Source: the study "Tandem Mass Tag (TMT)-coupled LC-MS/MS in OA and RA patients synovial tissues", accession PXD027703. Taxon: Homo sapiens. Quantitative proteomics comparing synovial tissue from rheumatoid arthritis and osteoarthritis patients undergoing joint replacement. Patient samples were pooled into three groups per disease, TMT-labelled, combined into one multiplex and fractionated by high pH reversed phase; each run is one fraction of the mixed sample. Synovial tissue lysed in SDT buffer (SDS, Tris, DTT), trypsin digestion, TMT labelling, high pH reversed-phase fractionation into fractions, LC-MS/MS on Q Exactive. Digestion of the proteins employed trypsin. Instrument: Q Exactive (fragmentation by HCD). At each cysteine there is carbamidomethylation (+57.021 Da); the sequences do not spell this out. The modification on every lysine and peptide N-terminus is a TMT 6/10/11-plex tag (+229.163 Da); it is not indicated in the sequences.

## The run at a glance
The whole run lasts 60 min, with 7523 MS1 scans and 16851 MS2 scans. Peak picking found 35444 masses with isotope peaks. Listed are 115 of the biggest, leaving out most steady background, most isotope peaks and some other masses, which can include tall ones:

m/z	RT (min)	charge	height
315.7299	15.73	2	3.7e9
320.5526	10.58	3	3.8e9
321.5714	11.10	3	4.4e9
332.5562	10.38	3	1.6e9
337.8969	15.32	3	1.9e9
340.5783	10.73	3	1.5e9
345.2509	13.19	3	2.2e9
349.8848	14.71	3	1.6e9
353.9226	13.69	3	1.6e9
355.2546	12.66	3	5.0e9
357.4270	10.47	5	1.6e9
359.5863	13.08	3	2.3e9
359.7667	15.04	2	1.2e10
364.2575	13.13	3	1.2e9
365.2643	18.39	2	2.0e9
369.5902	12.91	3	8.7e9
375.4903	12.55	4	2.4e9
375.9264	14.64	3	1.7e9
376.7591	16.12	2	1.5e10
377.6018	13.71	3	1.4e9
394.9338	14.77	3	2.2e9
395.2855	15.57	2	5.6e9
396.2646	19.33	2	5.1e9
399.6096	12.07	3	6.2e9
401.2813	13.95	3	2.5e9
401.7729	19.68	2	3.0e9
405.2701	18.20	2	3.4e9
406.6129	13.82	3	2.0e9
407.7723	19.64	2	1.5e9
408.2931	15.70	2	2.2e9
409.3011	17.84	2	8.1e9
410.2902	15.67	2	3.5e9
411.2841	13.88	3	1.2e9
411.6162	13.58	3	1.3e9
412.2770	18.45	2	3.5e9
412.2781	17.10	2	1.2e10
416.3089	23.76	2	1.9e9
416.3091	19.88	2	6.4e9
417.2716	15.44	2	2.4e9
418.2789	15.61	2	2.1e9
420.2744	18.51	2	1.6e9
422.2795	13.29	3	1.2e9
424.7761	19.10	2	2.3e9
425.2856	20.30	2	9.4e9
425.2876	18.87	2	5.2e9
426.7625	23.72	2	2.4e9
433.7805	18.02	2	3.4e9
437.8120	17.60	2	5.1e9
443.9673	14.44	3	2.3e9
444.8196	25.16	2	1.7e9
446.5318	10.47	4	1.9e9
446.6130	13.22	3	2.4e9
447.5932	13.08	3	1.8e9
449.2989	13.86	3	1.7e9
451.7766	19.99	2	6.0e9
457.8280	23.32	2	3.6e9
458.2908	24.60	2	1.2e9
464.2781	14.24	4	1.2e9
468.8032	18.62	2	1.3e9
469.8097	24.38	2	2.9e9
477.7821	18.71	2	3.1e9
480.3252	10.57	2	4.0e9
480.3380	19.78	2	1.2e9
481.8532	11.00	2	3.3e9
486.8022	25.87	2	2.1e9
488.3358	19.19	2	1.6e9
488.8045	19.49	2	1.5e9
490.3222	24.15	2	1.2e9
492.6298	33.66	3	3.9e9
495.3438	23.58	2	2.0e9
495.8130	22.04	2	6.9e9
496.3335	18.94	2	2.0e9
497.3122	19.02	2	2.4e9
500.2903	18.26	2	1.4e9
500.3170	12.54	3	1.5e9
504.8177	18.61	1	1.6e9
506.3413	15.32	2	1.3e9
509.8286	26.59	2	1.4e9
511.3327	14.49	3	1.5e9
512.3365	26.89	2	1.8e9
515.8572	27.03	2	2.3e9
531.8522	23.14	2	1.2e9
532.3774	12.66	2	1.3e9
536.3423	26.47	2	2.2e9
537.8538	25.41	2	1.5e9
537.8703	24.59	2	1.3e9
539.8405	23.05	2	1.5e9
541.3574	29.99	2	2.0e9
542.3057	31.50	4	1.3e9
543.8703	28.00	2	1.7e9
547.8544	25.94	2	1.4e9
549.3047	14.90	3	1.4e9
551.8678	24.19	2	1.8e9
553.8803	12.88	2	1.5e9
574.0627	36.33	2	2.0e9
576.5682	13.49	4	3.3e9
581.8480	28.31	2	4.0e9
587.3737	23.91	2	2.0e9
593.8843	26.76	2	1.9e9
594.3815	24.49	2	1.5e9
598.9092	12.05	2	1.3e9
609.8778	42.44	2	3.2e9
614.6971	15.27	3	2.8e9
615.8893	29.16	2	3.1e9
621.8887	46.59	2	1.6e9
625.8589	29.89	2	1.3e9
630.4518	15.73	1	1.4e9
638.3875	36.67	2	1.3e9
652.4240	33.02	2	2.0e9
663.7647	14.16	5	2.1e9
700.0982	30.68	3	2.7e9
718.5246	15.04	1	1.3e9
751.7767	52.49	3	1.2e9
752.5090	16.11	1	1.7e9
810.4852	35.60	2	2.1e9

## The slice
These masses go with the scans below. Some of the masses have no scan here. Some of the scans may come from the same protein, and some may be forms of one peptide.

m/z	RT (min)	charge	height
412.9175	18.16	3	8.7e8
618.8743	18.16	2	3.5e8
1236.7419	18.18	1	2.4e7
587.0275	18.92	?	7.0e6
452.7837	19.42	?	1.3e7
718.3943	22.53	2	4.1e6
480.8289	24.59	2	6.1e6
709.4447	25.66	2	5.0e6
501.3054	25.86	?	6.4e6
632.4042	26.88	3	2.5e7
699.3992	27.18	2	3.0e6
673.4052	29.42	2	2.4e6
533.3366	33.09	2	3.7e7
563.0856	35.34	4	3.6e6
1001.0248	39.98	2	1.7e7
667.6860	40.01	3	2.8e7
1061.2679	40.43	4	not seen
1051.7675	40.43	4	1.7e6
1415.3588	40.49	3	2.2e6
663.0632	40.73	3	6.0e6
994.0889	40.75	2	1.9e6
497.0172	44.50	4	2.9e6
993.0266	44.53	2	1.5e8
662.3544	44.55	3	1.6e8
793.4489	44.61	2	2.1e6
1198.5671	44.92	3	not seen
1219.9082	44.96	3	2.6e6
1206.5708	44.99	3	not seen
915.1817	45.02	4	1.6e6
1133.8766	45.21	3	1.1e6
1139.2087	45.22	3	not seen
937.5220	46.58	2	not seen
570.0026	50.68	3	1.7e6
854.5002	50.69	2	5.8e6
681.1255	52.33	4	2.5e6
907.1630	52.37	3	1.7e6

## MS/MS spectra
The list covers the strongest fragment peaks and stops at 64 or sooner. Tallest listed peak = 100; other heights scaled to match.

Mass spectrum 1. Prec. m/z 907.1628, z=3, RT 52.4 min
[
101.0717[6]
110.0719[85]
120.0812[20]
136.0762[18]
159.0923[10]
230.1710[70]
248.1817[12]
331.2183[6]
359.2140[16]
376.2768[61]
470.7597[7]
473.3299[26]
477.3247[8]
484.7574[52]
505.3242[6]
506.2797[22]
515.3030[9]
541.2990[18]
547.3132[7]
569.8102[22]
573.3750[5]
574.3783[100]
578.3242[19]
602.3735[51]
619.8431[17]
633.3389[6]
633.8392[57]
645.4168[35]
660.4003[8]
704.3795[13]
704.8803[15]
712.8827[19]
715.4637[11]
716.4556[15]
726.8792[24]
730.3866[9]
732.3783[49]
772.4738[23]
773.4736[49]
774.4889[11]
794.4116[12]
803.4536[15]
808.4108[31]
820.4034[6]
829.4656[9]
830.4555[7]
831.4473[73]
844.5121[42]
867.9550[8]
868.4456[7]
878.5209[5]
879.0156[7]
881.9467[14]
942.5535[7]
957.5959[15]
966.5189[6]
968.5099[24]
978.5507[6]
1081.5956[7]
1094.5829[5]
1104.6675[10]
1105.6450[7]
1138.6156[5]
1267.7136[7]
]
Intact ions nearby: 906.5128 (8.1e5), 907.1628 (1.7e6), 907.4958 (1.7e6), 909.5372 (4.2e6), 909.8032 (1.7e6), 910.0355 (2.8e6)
Match: EFPEVHLGQWYFIAGAAPTK
Confidence: 99%
Close rivals: none
From: Apolipoprotein M (APOM, O95445)
Peak labels:
- Imm-Q, 101.0717
- Imm-H, 110.0719
- Imm-F, 120.0812
- Imm-Y, 136.0762
- Imm-W, 159.0923
- whole tag, 230.1710
- a1, 331.2183
- b1, 359.2140
- y1, 376.2768
- y2, 477.3247
- b6(2+), 484.7574
- b2, 506.2797
- b7(2+), 541.2990
- b8(2+), 569.8102
- y3, 574.3783
- int(PEVHLG), 633.3389
- b9(2+), 633.8392
- y4, 645.4168
- a4, 704.3795
- y5, 716.4556
- b10(2+), 726.8792
- b4, 732.3783
- y6, 773.4736
- a5, 803.4536
- b11(2+), 808.4108
- b5, 831.4473
- y7, 844.5121
- b12(2+), 881.9467
- y8, 957.5959
- b6, 968.5099
- b7, 1081.5956
- y9, 1104.6675
- b8, 1138.6156

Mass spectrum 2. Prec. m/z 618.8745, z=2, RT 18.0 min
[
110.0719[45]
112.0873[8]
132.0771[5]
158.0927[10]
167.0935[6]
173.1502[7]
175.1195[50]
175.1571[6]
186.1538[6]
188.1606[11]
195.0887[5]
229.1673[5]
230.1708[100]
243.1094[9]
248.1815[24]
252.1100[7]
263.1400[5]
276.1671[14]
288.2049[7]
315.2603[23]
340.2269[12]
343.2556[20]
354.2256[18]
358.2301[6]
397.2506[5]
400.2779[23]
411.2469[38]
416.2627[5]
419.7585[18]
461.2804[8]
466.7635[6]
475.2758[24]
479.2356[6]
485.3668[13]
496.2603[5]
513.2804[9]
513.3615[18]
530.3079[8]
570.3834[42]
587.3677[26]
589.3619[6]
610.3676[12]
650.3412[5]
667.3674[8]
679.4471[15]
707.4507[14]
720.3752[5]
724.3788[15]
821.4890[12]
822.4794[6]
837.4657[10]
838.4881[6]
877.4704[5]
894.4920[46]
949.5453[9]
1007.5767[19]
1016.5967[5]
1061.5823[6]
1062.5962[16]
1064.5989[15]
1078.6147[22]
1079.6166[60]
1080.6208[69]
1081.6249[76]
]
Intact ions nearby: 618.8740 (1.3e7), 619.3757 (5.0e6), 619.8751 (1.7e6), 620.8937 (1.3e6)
Match: LGLGHNQIR
Confidence: 99%
Close rivals: none
From: Biglycan (BGN, P21810)
Peak labels:
- Imm-H, 110.0719
- Imm-R-NH3, 112.0873
- y1-NH3, 158.0927
- int(GH-CO), 167.0935
- y1, 175.1195
- int(GH), 195.0887
- whole tag, 230.1708
- int(NQ), 243.1094
- int(HN), 252.1100
- y2, 288.2049
- a1, 315.2603
- b1, 343.2556
- b5(2+), 354.2256
- b2, 400.2779
- b6(2+), 411.2469
- y3, 416.2627
- b7-NH3(2+), 466.7635
- b7(2+), 475.2758
- a3, 485.3668
- y4-NH3, 513.2804
- b3, 513.3615
- y4, 530.3079
- b4, 570.3834
- p-NH3(2+), 610.3676
- y5-NH3, 650.3412
- y5, 667.3674
- a5, 679.4471
- b5, 707.4507
- b6, 821.4890
- y7, 837.4657
- y8-NH3, 877.4704
- y8, 894.4920
- b7, 949.5453

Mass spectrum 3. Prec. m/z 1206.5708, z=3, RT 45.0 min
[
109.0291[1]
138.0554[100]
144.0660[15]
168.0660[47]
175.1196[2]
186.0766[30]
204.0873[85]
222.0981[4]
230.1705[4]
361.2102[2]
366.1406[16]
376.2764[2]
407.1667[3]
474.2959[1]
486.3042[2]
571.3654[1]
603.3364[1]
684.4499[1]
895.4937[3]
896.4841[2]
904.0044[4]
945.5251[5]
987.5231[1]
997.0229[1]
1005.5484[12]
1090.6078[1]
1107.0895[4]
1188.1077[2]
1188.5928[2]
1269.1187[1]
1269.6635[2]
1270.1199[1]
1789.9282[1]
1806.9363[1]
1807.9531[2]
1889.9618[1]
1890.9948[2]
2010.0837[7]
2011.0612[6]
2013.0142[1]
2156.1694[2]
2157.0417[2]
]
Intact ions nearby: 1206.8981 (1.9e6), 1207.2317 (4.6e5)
Match: MIENGSLSFLPTLR plus an N-glycan near 1810 Da; its composition is open, taking the precursor as the M+1 isotope peak
Confidence: 90%
Close rivals: none
From: Biglycan (BGN, P21810)
Peak labels:
- ox HexNAc fragment, 138.0554
- ox HexNAc fragment, 144.0660
- ox HexNAc-2H2O, 168.0660
- y1, 175.1196
- ox HexNAc-H2O, 186.0766
- ox HexNAc, 204.0873
- whole tag, 230.1705
- b1, 361.2102
- ox HexHexNAc, 366.1406
- b2, 474.2959
- y4, 486.3042
- b3, 603.3364
- Y0(2+), 904.0044
- Y1(2+), 1005.5484
- Y2(2+), 1107.0895
- Y3(2+), 1188.1077
- Y4(2+), 1269.1187
- Y1, 2010.0837

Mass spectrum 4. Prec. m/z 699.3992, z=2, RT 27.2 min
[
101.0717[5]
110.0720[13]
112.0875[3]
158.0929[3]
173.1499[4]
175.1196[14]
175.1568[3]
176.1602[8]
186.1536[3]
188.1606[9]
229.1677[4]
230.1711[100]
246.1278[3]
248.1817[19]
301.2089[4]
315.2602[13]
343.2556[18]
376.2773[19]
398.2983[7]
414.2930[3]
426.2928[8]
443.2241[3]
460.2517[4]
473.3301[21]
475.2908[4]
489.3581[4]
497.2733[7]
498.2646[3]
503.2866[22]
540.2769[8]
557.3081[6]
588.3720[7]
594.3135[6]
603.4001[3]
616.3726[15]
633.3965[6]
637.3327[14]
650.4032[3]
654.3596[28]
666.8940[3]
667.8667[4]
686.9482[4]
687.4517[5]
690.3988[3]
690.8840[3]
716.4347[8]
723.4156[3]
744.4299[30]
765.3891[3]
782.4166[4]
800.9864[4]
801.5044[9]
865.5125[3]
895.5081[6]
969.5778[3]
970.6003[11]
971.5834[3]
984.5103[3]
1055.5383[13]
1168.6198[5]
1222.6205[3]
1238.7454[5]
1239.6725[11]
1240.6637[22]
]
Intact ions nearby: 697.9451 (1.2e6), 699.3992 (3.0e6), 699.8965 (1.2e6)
Match: ICLQPPPTSR
Confidence: 90%
Close rivals: none
From: Valine--tRNA ligase (VARS1, P26640)
Peak labels:
- Imm-Q, 101.0717
- Imm-R-NH3, 112.0875
- y1-NH3, 158.0929
- y1, 175.1196
- whole tag, 230.1711
- a1, 315.2602
- b1, 343.2556
- y4-NH3, 443.2241
- y4, 460.2517
- a2, 475.2908
- b2, 503.2866
- y5-NH3, 540.2769
- y5, 557.3081
- a3, 588.3720
- b3, 616.3726
- y6-NH3, 637.3327
- y6, 654.3596
- p-H2O(2+), 690.3988
- p-NH3(2+), 690.8840
- a4, 716.4347
- b4, 744.4299
- y7-NH3, 765.3891
- y7, 782.4166
- y8, 895.5081
- y9, 1055.5383

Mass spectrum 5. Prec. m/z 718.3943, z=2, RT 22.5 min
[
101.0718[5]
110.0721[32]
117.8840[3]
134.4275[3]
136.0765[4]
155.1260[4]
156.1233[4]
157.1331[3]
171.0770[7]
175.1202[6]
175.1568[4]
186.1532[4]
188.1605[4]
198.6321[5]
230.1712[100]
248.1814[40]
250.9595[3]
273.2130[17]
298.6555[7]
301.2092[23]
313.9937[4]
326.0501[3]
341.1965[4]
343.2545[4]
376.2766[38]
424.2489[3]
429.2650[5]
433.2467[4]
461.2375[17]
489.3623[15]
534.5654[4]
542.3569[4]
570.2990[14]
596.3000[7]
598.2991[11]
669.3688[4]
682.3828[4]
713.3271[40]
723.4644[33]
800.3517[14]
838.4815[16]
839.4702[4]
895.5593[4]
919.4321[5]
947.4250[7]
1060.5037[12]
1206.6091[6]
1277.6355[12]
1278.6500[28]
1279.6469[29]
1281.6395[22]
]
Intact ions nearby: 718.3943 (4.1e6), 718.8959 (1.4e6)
Match: ACHDSFLK
Confidence: 99%
Close rivals: none
From: Protein S100-A11 (S100A11, P31949)
Peak labels:
- Imm-H, 110.0721
- whole tag, 230.1712
- a1, 273.2130
- b1, 301.2092
- y1, 376.2766
- a2, 433.2467
- b2, 461.2375
- y2, 489.3623
- a3, 570.2990
- b3, 598.2991
- b4, 713.3271
- y4, 723.4644
- b5, 800.3517
- y5, 838.4815
- a6, 919.4321
- b6, 947.4250
- b7, 1060.5037

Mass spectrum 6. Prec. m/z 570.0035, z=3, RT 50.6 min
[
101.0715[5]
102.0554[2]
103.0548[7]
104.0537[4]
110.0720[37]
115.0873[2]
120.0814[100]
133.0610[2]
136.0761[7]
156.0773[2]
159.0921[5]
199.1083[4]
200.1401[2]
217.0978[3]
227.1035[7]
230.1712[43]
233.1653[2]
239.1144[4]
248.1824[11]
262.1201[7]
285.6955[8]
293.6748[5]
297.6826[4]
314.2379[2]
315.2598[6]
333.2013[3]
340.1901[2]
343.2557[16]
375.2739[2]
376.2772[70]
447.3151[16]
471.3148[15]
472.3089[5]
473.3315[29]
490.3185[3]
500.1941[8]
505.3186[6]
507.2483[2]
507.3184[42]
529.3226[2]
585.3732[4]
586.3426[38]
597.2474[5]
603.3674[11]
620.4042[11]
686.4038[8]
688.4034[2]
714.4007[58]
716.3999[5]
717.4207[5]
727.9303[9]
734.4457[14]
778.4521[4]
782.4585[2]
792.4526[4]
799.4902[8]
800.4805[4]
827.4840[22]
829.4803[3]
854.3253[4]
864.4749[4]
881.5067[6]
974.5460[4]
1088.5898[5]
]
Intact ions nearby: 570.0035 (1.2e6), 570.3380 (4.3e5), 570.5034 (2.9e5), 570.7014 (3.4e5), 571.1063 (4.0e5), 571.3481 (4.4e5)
Match: LQDQIFNLMK
Confidence: 99%
Close rivals: none
From: Regulator of G-protein signaling 10 (RGS10, O43665)
Peak labels:
- Imm-Q, 101.0715
- Imm-M, 104.0537
- Imm-F, 120.0814
- whole tag, 230.1712
- int(FN), 262.1201
- a1, 315.2598
- b1, 343.2557
- y1, 376.2772
- b2, 471.3148
- y2, 507.3184
- b3, 586.3426
- y3, 620.4042
- a4, 686.4038
- b4, 714.4007
- y4-NH3, 717.4207
- y4, 734.4457
- a5, 799.4902
- b5, 827.4840
- y5, 881.5067
- b6, 974.5460
- b7, 1088.5898

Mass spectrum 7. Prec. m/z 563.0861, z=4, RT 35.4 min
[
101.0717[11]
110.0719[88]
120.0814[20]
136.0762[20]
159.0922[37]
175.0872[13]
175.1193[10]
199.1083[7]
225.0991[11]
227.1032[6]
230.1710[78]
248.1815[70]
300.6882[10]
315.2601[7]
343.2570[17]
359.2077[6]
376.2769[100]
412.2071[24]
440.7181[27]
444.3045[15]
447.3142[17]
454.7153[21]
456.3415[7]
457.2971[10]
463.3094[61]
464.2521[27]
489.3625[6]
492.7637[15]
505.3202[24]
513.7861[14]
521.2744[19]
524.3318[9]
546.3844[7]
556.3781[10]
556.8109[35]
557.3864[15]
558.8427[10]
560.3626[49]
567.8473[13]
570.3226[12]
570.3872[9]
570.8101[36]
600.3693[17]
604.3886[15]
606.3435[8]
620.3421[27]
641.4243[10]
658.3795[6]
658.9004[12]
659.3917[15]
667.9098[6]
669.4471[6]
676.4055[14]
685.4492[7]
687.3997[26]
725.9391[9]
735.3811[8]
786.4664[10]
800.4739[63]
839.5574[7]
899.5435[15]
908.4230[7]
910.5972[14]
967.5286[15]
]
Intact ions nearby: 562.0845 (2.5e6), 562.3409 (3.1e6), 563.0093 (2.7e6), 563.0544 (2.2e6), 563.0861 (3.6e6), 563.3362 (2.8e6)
Match: VQVLLGAHSLSQPEPSK isolated at M+1
Confidence: 99%
Close rivals: none
From: Complement factor D (CFD, P00746)
Peak labels:
- Imm-Q, 101.0717
- Imm-H, 110.0719
- whole tag, 230.1710
- y1, 376.2769
- b2, 457.2971
- y2, 463.3094
- y7-NH3(2+), 492.7637
- b8(2+), 524.3318
- b9-H2O(2+), 558.8427
- y3, 560.3626
- b9(2+), 567.8473
- b11-H2O(2+), 658.9004
- b11-NH3(2+), 659.3917
- b11(2+), 667.9098
- b4, 669.4471
- y5, 786.4664
- b6, 839.5574
- b7, 910.5972

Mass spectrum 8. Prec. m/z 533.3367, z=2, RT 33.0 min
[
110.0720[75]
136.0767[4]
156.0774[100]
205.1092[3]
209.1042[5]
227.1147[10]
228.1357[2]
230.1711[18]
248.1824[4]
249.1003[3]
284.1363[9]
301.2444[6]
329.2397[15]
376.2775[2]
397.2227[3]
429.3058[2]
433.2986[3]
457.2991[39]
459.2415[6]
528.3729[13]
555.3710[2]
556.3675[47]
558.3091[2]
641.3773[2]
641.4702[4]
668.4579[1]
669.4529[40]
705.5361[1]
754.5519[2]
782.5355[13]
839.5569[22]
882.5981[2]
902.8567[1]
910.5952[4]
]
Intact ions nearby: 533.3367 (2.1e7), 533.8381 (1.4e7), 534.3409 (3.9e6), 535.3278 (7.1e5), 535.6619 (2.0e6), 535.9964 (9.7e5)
Match: VQVLLGAH
Confidence: 99%
Close rivals: none
From: Complement factor D (CFD, P00746)
Peak labels:
- Imm-H, 110.0720
- y1, 156.0774
- y2-H2O, 209.1042
- y2, 227.1147
- int(QV), 228.1357
- whole tag, 230.1711
- y3, 284.1363
- a1, 301.2444
- b1, 329.2397
- y4, 397.2227
- a2, 429.3058
- b2, 457.2991
- a3, 528.3729
- b3, 556.3675
- b4, 669.4529
- b5, 782.5355
- b6, 839.5569
- a7, 882.5981
- b7, 910.5952

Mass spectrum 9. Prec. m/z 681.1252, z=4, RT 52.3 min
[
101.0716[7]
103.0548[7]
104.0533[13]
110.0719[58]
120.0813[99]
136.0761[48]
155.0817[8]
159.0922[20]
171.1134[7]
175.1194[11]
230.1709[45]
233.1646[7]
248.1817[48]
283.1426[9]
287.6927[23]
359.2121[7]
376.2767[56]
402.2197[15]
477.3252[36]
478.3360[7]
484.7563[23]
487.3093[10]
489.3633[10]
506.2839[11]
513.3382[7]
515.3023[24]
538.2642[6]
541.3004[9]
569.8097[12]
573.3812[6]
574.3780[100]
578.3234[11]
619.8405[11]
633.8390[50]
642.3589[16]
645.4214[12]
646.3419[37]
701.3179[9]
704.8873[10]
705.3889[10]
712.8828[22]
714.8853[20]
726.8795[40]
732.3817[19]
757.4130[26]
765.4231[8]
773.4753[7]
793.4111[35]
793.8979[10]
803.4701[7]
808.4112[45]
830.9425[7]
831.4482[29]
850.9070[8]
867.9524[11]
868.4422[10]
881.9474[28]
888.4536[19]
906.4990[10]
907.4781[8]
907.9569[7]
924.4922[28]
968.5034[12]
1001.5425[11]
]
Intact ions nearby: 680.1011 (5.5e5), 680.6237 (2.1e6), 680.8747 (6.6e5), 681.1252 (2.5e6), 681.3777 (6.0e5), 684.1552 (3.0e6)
Match: EFPEVHLGQWYFIAGAAPTK isolated at M+2
Confidence: 99%
Close rivals: none
From: Apolipoprotein M (APOM, O95445)
Peak labels:
- Imm-Q, 101.0716
- Imm-H, 110.0719
- Imm-F, 120.0813
- Imm-Y, 136.0761
- Imm-W, 159.0922
- int(LG), 171.1134
- whole tag, 230.1709
- y3(2+), 287.6927
- b1, 359.2121
- y1, 376.2767
- y2, 477.3252
- b6(2+), 484.7563
- b2, 506.2839
- b7(2+), 541.3004
- b8(2+), 569.8097
- y3, 574.3780
- b9(2+), 633.8390
- y4, 645.4214
- b10(2+), 726.8795
- b4, 732.3817
- y6, 773.4753
- b11(2+), 808.4112
- b5, 831.4482
- b12(2+), 881.9474
- b6, 968.5034

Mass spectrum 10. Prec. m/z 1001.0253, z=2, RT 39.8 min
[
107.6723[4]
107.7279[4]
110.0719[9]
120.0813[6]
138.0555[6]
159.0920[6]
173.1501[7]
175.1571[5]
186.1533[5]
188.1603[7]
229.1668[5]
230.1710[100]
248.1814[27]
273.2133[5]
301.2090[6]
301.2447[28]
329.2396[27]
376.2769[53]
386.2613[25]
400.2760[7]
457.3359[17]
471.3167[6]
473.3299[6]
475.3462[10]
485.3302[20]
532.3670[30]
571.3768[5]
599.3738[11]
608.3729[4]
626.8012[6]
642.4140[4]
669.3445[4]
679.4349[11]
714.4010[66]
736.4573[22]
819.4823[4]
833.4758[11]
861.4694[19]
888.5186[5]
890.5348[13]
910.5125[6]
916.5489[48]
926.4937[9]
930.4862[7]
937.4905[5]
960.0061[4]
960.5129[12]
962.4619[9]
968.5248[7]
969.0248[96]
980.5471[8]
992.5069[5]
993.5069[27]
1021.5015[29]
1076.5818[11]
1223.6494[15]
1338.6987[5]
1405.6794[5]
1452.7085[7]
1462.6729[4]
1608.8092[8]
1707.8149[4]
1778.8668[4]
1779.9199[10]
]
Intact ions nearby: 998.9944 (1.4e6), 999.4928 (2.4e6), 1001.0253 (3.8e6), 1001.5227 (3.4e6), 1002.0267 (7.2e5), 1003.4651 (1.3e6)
Match: VGVNDFCPM(+15.99)GFGVK
Confidence: 99%
Close rivals: none
From: Biglycan (BGN, P21810)
Peak labels:
- Imm-F, 120.0813
- whole tag, 230.1710
- a1, 301.2447
- b1, 329.2396
- y1, 376.2769
- b2, 386.2613
- a3, 457.3359
- y2, 475.3462
- b3, 485.3302
- y3, 532.3670
- a4, 571.3768
- b4, 599.3738
- y4, 679.4349
- b5, 714.4010
- y5, 736.4573
- a6, 833.4758
- b6, 861.4694
- y7-CH4SO, 916.5489
- p-CH4SO(2+), 969.0248
- y7, 980.5471
- p-NH3(2+), 992.5069
- a7, 993.5069
- b7, 1021.5015
- y8-CH4SO, 1076.5818
- y9-CH4SO, 1223.6494
- b11-CH4SO, 1405.6794
- y13-CH4SO, 1608.8092

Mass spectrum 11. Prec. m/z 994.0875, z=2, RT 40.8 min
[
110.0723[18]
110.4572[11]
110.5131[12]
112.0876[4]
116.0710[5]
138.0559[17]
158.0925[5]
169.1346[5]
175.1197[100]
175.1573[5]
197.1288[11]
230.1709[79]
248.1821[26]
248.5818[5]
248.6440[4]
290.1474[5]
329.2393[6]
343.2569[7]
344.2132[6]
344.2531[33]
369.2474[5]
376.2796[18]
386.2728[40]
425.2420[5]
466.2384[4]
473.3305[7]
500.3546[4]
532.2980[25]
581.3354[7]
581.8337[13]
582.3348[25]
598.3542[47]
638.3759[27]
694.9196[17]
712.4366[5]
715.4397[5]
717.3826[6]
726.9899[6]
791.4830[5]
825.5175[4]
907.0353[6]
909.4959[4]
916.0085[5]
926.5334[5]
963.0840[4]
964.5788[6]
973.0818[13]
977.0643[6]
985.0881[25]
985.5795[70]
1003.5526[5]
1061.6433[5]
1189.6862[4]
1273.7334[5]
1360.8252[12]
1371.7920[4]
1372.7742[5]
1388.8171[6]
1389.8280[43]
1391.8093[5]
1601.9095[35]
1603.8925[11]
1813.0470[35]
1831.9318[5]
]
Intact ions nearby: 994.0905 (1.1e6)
Match: RPDSLQHVLLPVLDR
Confidence: 99%
Close rivals: none
From: Complement factor D (CFD, P00746)
Peak labels:
- Imm-H, 110.0723
- Imm-R-NH3, 112.0876
- y1-NH3, 158.0925
- int(PV-CO), 169.1346
- y1, 175.1197
- int(PV), 197.1288
- whole tag, 230.1709
- y2, 290.1474
- b1, 386.2728
- int(PVLD), 425.2420
- b7(2+), 532.2980
- b8(2+), 581.8337
- b3, 598.3542
- b9(2+), 638.3759
- b10(2+), 694.9196
- y6, 712.4366
- y7, 825.5175
- b14(2+), 907.0353
- b6-NH3, 909.4959
- b6, 926.5334
- p-H2O(2+), 985.0881
- p-NH3(2+), 985.5795
- y9, 1061.6433
- a10, 1360.8252
- b10-NH3, 1371.7920
- b10, 1388.8171
- y12, 1389.8280
- y14, 1601.9095
- b14, 1813.0470

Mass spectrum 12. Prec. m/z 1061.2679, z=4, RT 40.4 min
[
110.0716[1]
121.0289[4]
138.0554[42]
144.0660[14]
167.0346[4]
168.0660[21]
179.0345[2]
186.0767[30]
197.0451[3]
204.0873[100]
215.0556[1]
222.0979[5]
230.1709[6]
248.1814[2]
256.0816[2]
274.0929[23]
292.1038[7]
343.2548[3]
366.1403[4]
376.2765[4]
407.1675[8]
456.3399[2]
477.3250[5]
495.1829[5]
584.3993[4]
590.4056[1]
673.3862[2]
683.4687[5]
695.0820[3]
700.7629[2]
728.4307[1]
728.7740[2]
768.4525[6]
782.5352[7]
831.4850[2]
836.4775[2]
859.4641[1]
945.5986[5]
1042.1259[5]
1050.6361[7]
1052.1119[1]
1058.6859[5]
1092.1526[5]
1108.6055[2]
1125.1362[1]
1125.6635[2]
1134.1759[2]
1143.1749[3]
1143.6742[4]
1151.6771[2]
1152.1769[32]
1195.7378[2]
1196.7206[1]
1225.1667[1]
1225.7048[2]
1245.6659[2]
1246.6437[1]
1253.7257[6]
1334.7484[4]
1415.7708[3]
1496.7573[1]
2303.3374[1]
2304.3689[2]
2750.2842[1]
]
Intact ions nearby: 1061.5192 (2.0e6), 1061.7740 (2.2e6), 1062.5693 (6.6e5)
Match: LLQVVYLHSNNITK, glycosylated (about 2142 Da of glycan, composition uncertain)
Confidence: 90%
Close rivals: none
From: Biglycan (BGN, P21810)
Peak labels:
- Imm-H, 110.0716
- ox HexNAc fragment, 138.0554
- ox HexNAc fragment, 144.0660
- ox HexNAc-2H2O, 168.0660
- ox HexNAc-H2O, 186.0767
- ox HexNAc, 204.0873
- whole tag, 230.1709
- ox NeuAc-H2O, 274.0929
- ox NeuAc, 292.1038
- b1, 343.2548
- ox HexHexNAc, 366.1403
- y1, 376.2765
- b2, 456.3399
- y2, 477.3250
- b3, 584.3993
- y3, 590.4056
- b4, 683.4687
- Y0(3+), 700.7629
- Y1(3+), 768.4525
- b5, 782.5352
- b6, 945.5986
- Y0(2+), 1050.6361
- b7, 1058.6859
- Y1(2+), 1152.1769
- b8, 1195.7378
- Y2(2+), 1253.7257
- Y3(2+), 1334.7484
- Y4(2+), 1415.7708
- Y1, 2303.3374

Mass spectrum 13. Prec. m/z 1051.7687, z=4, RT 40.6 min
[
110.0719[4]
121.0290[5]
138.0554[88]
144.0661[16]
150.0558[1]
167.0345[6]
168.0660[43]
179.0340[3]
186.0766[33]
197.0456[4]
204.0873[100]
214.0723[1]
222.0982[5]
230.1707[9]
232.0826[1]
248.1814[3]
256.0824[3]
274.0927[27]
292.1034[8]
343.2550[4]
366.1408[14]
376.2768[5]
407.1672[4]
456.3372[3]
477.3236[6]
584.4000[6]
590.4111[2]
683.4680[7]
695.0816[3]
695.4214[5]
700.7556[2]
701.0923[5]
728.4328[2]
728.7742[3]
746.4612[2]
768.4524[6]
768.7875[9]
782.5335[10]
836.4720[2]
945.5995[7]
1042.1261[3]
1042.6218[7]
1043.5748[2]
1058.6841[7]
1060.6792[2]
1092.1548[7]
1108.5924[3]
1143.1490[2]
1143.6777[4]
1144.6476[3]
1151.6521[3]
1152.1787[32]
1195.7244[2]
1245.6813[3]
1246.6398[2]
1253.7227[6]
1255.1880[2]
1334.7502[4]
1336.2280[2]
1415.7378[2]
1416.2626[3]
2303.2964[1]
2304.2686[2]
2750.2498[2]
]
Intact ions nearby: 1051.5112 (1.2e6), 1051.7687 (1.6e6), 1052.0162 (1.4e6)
Match: LLQVVYLHSNNITK with an N-glycan of about 2102 Da, composition not settled, taking the precursor as the M+2 isotope peak
Confidence: 90%
Close rivals: none
From: Biglycan (BGN, P21810)
Peak labels:
- Imm-H, 110.0719
- ox HexNAc fragment, 138.0554
- ox HexNAc fragment, 144.0661
- ox HexNAc-2H2O, 168.0660
- ox HexNAc-H2O, 186.0766
- ox HexNAc, 204.0873
- whole tag, 230.1707
- b1, 343.2550
- ox HexHexNAc, 366.1408
- y1, 376.2768
- b2, 456.3372
- y2, 477.3236
- b3, 584.4000
- y3, 590.4111
- b4, 683.4680
- Y0(3+), 700.7556
- Y1(3+), 768.4524
- Y1(3+) isotope, 768.7875
- b5, 782.5335
- b6, 945.5995
- b7, 1058.6841
- Y1(2+), 1152.1787
- Y2(2+), 1253.7227
- Y3(2+), 1334.7502

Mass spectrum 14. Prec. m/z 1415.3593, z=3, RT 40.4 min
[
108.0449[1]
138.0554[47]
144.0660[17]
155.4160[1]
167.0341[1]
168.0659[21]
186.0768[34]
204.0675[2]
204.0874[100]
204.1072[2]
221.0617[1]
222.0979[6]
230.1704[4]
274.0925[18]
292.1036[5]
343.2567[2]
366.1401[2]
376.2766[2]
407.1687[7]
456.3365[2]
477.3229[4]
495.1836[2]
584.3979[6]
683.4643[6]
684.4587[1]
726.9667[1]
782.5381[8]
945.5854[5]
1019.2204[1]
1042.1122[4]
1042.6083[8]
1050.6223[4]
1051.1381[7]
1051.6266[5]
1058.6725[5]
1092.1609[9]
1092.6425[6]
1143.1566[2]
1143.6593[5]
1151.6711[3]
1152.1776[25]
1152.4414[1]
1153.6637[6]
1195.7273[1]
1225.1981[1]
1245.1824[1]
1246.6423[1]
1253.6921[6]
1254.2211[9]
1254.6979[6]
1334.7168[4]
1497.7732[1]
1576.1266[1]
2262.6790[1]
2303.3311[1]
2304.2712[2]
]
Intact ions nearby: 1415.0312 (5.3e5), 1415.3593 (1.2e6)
Match: LLQVVYLHSNN(+2141.79)ITK isolated at M+2
Confidence: 90%
Close rivals: none
From: Biglycan (BGN, P21810)
Peak labels:
- ox HexNAc fragment, 138.0554
- ox HexNAc fragment, 144.0660
- ox HexNAc-2H2O, 168.0659
- ox HexNAc-H2O, 186.0768
- ox HexNAc, 204.0874
- whole tag, 230.1704
- ox NeuAc-H2O, 274.0925
- ox NeuAc, 292.1036
- b1, 343.2567
- ox HexHexNAc, 366.1401
- y1, 376.2766
- b2, 456.3365
- y2, 477.3229
- b3, 584.3979
- b4, 683.4643
- b5, 782.5381
- b6, 945.5854
- Y0(2+), 1050.6223
- b7, 1058.6725
- Y1(2+), 1152.1776
- b8, 1195.7273
- Y1+Fuc(2+), 1225.1981
- Y2(2+), 1253.6921
- Y3(2+), 1334.7168
- Y1, 2303.3311

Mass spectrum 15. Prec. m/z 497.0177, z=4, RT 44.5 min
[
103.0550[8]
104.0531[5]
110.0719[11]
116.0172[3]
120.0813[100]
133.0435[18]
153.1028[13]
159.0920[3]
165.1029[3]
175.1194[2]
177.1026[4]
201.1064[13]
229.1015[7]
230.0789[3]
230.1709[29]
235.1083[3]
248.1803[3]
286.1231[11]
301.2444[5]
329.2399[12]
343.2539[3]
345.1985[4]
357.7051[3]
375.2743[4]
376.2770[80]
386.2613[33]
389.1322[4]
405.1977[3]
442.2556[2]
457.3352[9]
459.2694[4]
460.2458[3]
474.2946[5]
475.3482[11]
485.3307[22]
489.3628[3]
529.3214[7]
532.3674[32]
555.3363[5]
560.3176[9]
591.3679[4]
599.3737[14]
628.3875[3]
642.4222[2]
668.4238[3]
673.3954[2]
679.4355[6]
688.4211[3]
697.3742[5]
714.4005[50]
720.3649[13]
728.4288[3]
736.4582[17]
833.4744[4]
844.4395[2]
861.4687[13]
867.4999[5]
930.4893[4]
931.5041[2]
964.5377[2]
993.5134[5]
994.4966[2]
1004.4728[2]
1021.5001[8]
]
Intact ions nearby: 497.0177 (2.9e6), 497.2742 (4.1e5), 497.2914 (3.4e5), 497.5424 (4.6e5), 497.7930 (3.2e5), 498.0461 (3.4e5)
Compared with scan 10, the neutral mass is about 15.99 Da lighter. Recurring here: scan 10's b5, b6, b7, y1, y2, y3, y4 and y5.
Match: VGVNDFCPMGFGVK
Confidence: 99%
Close rivals: none
From: Biglycan (BGN, P21810)
Peak labels:
- Imm-M, 104.0531
- Imm-F, 120.0813
- Imm-C(cam), 133.0435
- int(PM-CO), 201.1064
- int(PM), 229.1015
- int(ND), 230.0789
- whole tag, 230.1709
- int(PMG), 286.1231
- a1, 301.2444
- b1, 329.2399
- y1, 376.2770
- b2, 386.2613
- int(CPM), 389.1322
- a3, 457.3352
- y2, 475.3482
- b3, 485.3307
- y3, 532.3674
- b4, 599.3737
- y4, 679.4355
- b5-NH3, 697.3742
- b5, 714.4005
- y5, 736.4582
- a6, 833.4744
- b6-NH3, 844.4395
- b6, 861.4687
- y6, 867.4999
- b7-NH3, 1004.4728
- b7, 1021.5001

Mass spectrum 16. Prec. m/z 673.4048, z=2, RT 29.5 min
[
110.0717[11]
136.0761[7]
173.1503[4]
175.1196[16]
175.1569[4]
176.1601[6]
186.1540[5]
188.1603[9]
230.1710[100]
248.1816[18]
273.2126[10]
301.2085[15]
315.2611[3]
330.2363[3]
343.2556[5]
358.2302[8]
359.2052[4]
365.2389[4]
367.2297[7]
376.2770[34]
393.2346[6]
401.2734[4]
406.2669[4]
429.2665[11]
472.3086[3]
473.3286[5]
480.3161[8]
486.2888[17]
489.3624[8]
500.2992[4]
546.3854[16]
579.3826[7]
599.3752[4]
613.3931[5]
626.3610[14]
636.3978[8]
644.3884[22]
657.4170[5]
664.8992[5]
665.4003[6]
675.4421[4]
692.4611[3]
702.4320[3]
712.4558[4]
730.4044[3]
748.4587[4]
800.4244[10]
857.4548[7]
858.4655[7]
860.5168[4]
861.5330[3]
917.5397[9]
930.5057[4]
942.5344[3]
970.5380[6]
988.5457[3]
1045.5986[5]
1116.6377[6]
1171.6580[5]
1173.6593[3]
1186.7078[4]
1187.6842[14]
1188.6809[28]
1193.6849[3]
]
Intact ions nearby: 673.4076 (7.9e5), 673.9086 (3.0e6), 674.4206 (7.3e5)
Match: AQGWQGLK
Confidence: 99%
Close rivals: none
From: Peptidyl-prolyl cis-trans isomerase D (PPID, Q08752)
Peak labels:
- whole tag, 230.1710
- a1, 273.2126
- b1, 301.2085
- y1, 376.2770
- a2, 401.2734
- b2, 429.2665
- b3, 486.2888
- y2, 489.3624
- y3, 546.3854
- y4-NH3, 657.4170
- p-NH3(2+), 664.8992
- p-NH3(2+) isotope, 665.4003
- b5, 800.4244
- b6, 857.4548
- b6 isotope, 858.4655
- y5, 860.5168
- y6, 917.5397
- a7, 942.5344
- b7, 970.5380
- y7, 1045.5986

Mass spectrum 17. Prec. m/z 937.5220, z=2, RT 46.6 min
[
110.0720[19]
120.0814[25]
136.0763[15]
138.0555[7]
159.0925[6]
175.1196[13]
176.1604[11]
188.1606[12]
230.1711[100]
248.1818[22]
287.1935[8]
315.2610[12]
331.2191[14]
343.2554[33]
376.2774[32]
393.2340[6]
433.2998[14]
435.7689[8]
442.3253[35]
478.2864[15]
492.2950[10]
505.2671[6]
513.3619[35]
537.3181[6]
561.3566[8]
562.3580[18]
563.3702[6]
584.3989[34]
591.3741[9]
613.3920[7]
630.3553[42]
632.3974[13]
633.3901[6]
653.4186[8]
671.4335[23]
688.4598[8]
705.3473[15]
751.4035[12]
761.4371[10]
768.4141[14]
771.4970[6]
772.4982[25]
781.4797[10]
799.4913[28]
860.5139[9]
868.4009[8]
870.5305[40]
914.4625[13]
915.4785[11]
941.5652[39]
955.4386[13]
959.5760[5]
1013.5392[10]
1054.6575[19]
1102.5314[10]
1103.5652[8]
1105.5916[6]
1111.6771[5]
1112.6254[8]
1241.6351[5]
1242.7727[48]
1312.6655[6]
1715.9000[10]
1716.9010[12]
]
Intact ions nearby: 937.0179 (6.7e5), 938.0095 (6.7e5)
Match: TFLCYVVEAQGK isolated at M+1
Confidence: 99%
Close rivals: none
From: C->U-editing enzyme APOBEC-2 (APOBEC2, Q9Y235)
Peak labels:
- Imm-F, 120.0814
- Imm-Y, 136.0763
- whole tag, 230.1711
- b1, 331.2191
- y1, 376.2774
- y2, 433.2998
- b2, 478.2864
- y3, 561.3566
- y3 isotope, 562.3580
- a3, 563.3702
- b3, 591.3741
- y4, 632.3974
- b4, 751.4035
- y5, 761.4371
- y6, 860.5139
- b5, 914.4625
- y7-H2O, 941.5652
- y7, 959.5760
- b6, 1013.5392
- b8, 1241.6351
- b9, 1312.6655

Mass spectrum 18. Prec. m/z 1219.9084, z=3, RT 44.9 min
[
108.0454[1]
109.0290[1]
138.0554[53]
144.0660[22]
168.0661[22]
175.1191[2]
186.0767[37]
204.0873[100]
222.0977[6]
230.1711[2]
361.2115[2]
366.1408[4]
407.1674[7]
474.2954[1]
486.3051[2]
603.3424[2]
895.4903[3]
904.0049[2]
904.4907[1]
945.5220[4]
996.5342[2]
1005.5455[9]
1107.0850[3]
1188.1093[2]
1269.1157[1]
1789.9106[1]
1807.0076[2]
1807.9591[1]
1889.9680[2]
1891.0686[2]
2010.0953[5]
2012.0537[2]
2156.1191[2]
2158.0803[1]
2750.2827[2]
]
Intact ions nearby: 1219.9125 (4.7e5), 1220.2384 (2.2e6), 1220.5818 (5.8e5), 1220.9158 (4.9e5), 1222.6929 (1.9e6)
Match: MIEN(+1850.69)GSLSFLPTLR
Confidence: 90%
Close rivals: none
From: Biglycan (BGN, P21810)
Peak labels:
- ox HexNAc fragment, 138.0554
- ox HexNAc fragment, 144.0660
- ox HexNAc-2H2O, 168.0661
- y1, 175.1191
- ox HexNAc-H2O, 186.0767
- ox HexNAc, 204.0873
- whole tag, 230.1711
- b1, 361.2115
- ox HexHexNAc, 366.1408
- b2, 474.2954
- y4, 486.3051
- b3, 603.3424
- Y0(2+), 904.0049
- Y1(2+), 1005.5455
- Y2(2+), 1107.0850
- Y3(2+), 1188.1093
- Y0, 1807.0076
- Y1, 2010.0953

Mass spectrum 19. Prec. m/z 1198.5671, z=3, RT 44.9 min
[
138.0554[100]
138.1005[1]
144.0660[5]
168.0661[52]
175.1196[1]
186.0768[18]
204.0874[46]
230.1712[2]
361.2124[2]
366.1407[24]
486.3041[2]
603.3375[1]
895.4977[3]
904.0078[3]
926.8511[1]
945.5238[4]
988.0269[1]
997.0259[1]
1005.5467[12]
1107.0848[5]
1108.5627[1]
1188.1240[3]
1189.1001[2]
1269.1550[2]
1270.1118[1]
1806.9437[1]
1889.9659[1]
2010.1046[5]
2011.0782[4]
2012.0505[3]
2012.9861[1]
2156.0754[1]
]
Match: MIENGSLSFLPTLR with an N-glycan of about 1785 Da, composition not settled, taking the precursor as the M+2 isotope peak
Confidence: 90%
Close rivals: none
From: Biglycan (BGN, P21810)
Peak labels:
- ox HexNAc fragment, 138.0554
- ox HexNAc fragment, 144.0660
- ox HexNAc-2H2O, 168.0661
- y1, 175.1196
- ox HexNAc-H2O, 186.0768
- ox HexNAc, 204.0874
- whole tag, 230.1712
- b1, 361.2124
- ox HexHexNAc, 366.1407
- y4, 486.3041
- b3, 603.3375
- Y0(2+), 904.0078
- Y1(2+), 1005.5467
- Y2(2+), 1107.0848
- Y3(2+), 1188.1240
- Y4(2+), 1269.1550
- Y1, 2010.1046

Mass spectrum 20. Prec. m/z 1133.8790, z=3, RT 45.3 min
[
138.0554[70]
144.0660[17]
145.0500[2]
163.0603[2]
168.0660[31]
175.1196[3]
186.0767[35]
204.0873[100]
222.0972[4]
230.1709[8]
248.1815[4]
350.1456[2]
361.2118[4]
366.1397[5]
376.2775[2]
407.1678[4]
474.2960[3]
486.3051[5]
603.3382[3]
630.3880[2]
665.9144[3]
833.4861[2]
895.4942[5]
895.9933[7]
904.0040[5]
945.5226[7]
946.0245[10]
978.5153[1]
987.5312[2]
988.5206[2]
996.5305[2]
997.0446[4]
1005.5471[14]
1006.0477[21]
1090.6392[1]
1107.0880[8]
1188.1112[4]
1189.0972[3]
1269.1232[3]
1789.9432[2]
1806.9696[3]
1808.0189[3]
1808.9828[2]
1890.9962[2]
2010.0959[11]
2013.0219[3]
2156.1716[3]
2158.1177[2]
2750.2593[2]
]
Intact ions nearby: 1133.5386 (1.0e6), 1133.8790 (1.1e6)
Match: MIENGSLSFLPTLR plus an N-glycan near 1591 Da; its composition is open, taking the precursor as the M+2 isotope peak
Confidence: 90%
Close rivals: none
From: Biglycan (BGN, P21810)
Peak labels:
- ox HexNAc fragment, 138.0554
- ox HexNAc fragment, 144.0660
- ox HexNAc-2H2O, 168.0660
- y1, 175.1196
- ox HexNAc-H2O, 186.0767
- ox HexNAc, 204.0873
- whole tag, 230.1709
- b1, 361.2118
- ox HexHexNAc, 366.1397
- b2, 474.2960
- y4, 486.3051
- b3, 603.3382
- y7, 833.4861
- Y0(2+), 904.0040
- Y1(2+), 1005.5471
- Y1(2+) isotope, 1006.0477
- Y2(2+), 1107.0880
- Y3(2+), 1188.1112
- Y1, 2010.0959

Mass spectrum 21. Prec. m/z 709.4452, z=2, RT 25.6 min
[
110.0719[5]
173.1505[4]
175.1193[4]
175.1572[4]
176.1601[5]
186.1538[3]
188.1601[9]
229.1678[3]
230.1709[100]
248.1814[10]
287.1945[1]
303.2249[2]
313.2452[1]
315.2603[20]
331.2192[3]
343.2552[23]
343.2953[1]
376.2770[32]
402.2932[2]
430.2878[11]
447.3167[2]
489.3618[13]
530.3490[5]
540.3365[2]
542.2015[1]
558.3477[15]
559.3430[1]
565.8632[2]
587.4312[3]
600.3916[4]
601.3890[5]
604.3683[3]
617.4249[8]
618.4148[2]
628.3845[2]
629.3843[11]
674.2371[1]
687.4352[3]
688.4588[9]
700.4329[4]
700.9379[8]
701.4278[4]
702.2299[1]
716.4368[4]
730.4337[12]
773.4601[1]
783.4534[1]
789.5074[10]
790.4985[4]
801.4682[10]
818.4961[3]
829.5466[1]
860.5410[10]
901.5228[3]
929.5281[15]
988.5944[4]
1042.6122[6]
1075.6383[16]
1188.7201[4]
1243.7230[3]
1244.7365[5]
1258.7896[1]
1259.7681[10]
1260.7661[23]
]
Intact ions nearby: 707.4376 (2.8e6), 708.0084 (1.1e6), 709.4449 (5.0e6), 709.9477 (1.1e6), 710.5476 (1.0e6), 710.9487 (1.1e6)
Match: ISQATAQIK
Confidence: 99%
Close rivals: none
From: Syntaxin-12 (STX12, Q86Y82)
Peak labels:
- whole tag, 230.1709
- a1, 315.2603
- b1, 343.2552
- y1, 376.2770
- a2, 402.2932
- b2, 430.2878
- y2, 489.3618
- a3, 530.3490
- b3-H2O, 540.3365
- b3, 558.3477
- y3-NH3, 600.3916
- a4, 601.3890
- y3, 617.4249
- b4, 629.3843
- y4, 688.4588
- p-H2O(2+), 700.4329
- p-NH3(2+), 700.9379
- b5, 730.4337
- b6-H2O, 783.4534
- y5, 789.5074
- b6, 801.4682
- y6, 860.5410
- b7, 929.5281
- y7, 988.5944
- b8, 1042.6122
- y8, 1075.6383

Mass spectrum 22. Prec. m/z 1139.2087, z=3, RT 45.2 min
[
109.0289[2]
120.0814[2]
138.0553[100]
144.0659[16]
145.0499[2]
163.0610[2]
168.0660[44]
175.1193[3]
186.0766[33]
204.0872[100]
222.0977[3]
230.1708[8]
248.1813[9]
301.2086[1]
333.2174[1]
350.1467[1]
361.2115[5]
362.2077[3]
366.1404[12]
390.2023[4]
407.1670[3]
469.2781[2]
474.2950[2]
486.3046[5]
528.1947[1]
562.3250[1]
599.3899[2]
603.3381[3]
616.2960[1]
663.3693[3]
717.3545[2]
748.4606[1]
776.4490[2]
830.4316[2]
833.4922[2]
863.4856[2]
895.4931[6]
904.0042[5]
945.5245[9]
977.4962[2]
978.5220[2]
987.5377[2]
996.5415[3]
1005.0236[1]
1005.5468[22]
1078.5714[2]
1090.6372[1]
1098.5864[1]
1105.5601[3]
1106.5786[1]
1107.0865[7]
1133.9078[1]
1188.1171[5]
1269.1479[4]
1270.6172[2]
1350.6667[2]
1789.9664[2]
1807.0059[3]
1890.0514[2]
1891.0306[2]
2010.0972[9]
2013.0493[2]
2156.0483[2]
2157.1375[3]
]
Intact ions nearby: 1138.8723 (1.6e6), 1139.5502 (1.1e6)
Match: MIEN(+1606.59)GSLSFLPTLR isolated at M+2
Confidence: 90%
Close rivals: none
From: Biglycan (BGN, P21810)
Peak labels:
- Imm-F, 120.0814
- ox HexNAc fragment, 138.0553
- ox HexNAc fragment, 144.0659
- ox HexNAc-2H2O, 168.0660
- y1, 175.1193
- ox HexNAc-H2O, 186.0766
- ox HexNAc, 204.0872
- whole tag, 230.1708
- a1, 333.2174
- b1, 361.2115
- ox HexHexNAc, 366.1404
- y4-NH3, 469.2781
- b2, 474.2950
- y4, 486.3046
- ox Hex2HexNAc, 528.1947
- y5, 599.3899
- b3, 603.3381
- y7, 833.4922
- Y0(2+), 904.0042
- Y1(2+), 1005.5468
- Y1+Fuc(2+), 1078.5714
- y10, 1090.6372
- Y2(2+), 1107.0865
- Y3(2+), 1188.1171
- Y4(2+), 1269.1479
- Y0, 1807.0059
- Y1, 2010.0972

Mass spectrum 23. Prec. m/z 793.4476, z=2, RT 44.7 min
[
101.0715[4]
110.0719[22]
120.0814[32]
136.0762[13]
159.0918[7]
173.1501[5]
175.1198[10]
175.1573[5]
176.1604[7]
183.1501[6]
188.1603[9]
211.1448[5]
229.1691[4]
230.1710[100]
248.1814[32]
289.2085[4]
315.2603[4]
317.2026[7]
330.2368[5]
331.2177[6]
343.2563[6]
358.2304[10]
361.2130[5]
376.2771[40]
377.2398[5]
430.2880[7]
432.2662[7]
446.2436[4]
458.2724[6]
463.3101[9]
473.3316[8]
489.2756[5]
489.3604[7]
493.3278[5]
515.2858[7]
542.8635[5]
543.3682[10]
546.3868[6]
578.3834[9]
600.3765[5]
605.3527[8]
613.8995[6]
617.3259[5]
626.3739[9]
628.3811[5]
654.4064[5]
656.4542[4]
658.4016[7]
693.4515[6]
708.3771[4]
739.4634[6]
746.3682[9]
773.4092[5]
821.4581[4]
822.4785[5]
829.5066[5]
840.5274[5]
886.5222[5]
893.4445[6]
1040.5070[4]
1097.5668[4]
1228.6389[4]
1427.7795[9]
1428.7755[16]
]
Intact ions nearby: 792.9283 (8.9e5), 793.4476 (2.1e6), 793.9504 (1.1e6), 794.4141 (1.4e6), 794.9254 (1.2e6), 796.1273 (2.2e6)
Match: QMQEFFGLK
Confidence: 99%
Close rivals: none
From: Interstitial collagenase (MMP1, P03956)
Peak labels:
- Imm-Q, 101.0715
- Imm-F, 120.0814
- whole tag, 230.1710
- a1, 330.2368
- b1, 358.2304
- y1, 376.2771
- b2, 489.2756
- y2, 489.3604
- y3, 546.3868
- b3, 617.3259
- y4, 693.4515
- b4, 746.3682
- y5, 840.5274
- b5, 893.4445
- b6, 1040.5070
- y8, 1228.6389

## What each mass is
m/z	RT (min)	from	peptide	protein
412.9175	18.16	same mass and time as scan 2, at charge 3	LGLGHNQIR	BGN
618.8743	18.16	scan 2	LGLGHNQIR	BGN
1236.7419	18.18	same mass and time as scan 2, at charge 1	LGLGHNQIR	BGN
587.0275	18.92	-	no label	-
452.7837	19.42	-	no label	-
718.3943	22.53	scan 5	ACHDSFLK	S100A11
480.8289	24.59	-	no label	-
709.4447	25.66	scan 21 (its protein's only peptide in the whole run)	ISQATAQIK	STX12 (rests on one peptide)
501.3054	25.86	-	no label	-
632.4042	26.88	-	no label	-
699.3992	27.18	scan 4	ICLQPPPTSR	VARS1
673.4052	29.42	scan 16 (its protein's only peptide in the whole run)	AQGWQGLK	PPID (rests on one peptide)
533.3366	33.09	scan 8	VQVLLGAH	CFD
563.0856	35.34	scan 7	VQVLLGAHSLSQPEPSK isolated at M+1	CFD
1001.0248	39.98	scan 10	VGVNDFCPM(+15.99)GFGVK	BGN
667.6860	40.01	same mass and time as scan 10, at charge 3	VGVNDFCPM(+15.99)GFGVK	BGN
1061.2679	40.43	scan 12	LLQVVYLHSNNITK plus an N-glycan near 2142 Da; its composition is open	BGN
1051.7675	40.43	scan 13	LLQVVYLHSNNITK plus an N-glycan near 2102 Da; its composition is open, taking the precursor as the M+2 isotope peak	BGN
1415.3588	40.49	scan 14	LLQVVYLHSNN(+2141.79)ITK isolated at M+2	BGN
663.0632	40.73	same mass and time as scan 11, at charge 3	RPDSLQHVLLPVLDR	CFD
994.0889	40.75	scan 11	RPDSLQHVLLPVLDR	CFD
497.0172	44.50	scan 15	VGVNDFCPMGFGVK	BGN
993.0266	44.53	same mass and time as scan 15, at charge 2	VGVNDFCPMGFGVK	BGN
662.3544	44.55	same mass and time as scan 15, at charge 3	VGVNDFCPMGFGVK	BGN
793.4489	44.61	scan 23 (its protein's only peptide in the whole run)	QMQEFFGLK	MMP1 (rests on one peptide)
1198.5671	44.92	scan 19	MIENGSLSFLPTLR carrying about 1785 Da of N-glycan of unsettled composition, taking the precursor as the M+2 isotope peak	BGN
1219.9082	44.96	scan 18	MIEN(+1850.69)GSLSFLPTLR	BGN
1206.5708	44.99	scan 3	MIENGSLSFLPTLR with an N-glycan of about 1810 Da, composition not settled, taking the precursor as the M+1 isotope peak	BGN
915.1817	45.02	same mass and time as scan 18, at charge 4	MIEN(+1850.69)GSLSFLPTLR	BGN
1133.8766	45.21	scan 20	MIENGSLSFLPTLR plus an N-glycan near 1591 Da; its composition is open, taking the precursor as the M+2 isotope peak	BGN
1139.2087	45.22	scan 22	MIEN(+1606.59)GSLSFLPTLR isolated at M+2	BGN
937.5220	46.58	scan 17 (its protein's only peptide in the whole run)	TFLCYVVEAQGK isolated at M+1	APOBEC2 (rests on one peptide)
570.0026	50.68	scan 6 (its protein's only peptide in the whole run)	LQDQIFNLMK	RGS10 (rests on one peptide)
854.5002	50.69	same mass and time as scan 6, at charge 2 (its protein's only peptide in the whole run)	LQDQIFNLMK	RGS10 (rests on one peptide)
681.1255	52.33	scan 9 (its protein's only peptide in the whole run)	EFPEVHLGQWYFIAGAAPTK isolated at M+2	APOM (rests on one peptide)
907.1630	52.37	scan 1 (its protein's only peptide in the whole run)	EFPEVHLGQWYFIAGAAPTK	APOM (rests on one peptide)

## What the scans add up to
- Scans 2, 3, 10, 12, 13, 14, 15, 18, 19, 20 and 22: 4 peptides of Biglycan (BGN, P21810). These scans cover residues 258-280 and 301-328 of its 368 residues.
- Scans 7, 8 and 11: 3 peptides of Complement factor D (CFD, P00746). These scans cover residues 76-92 and 162-176 of its 253 residues.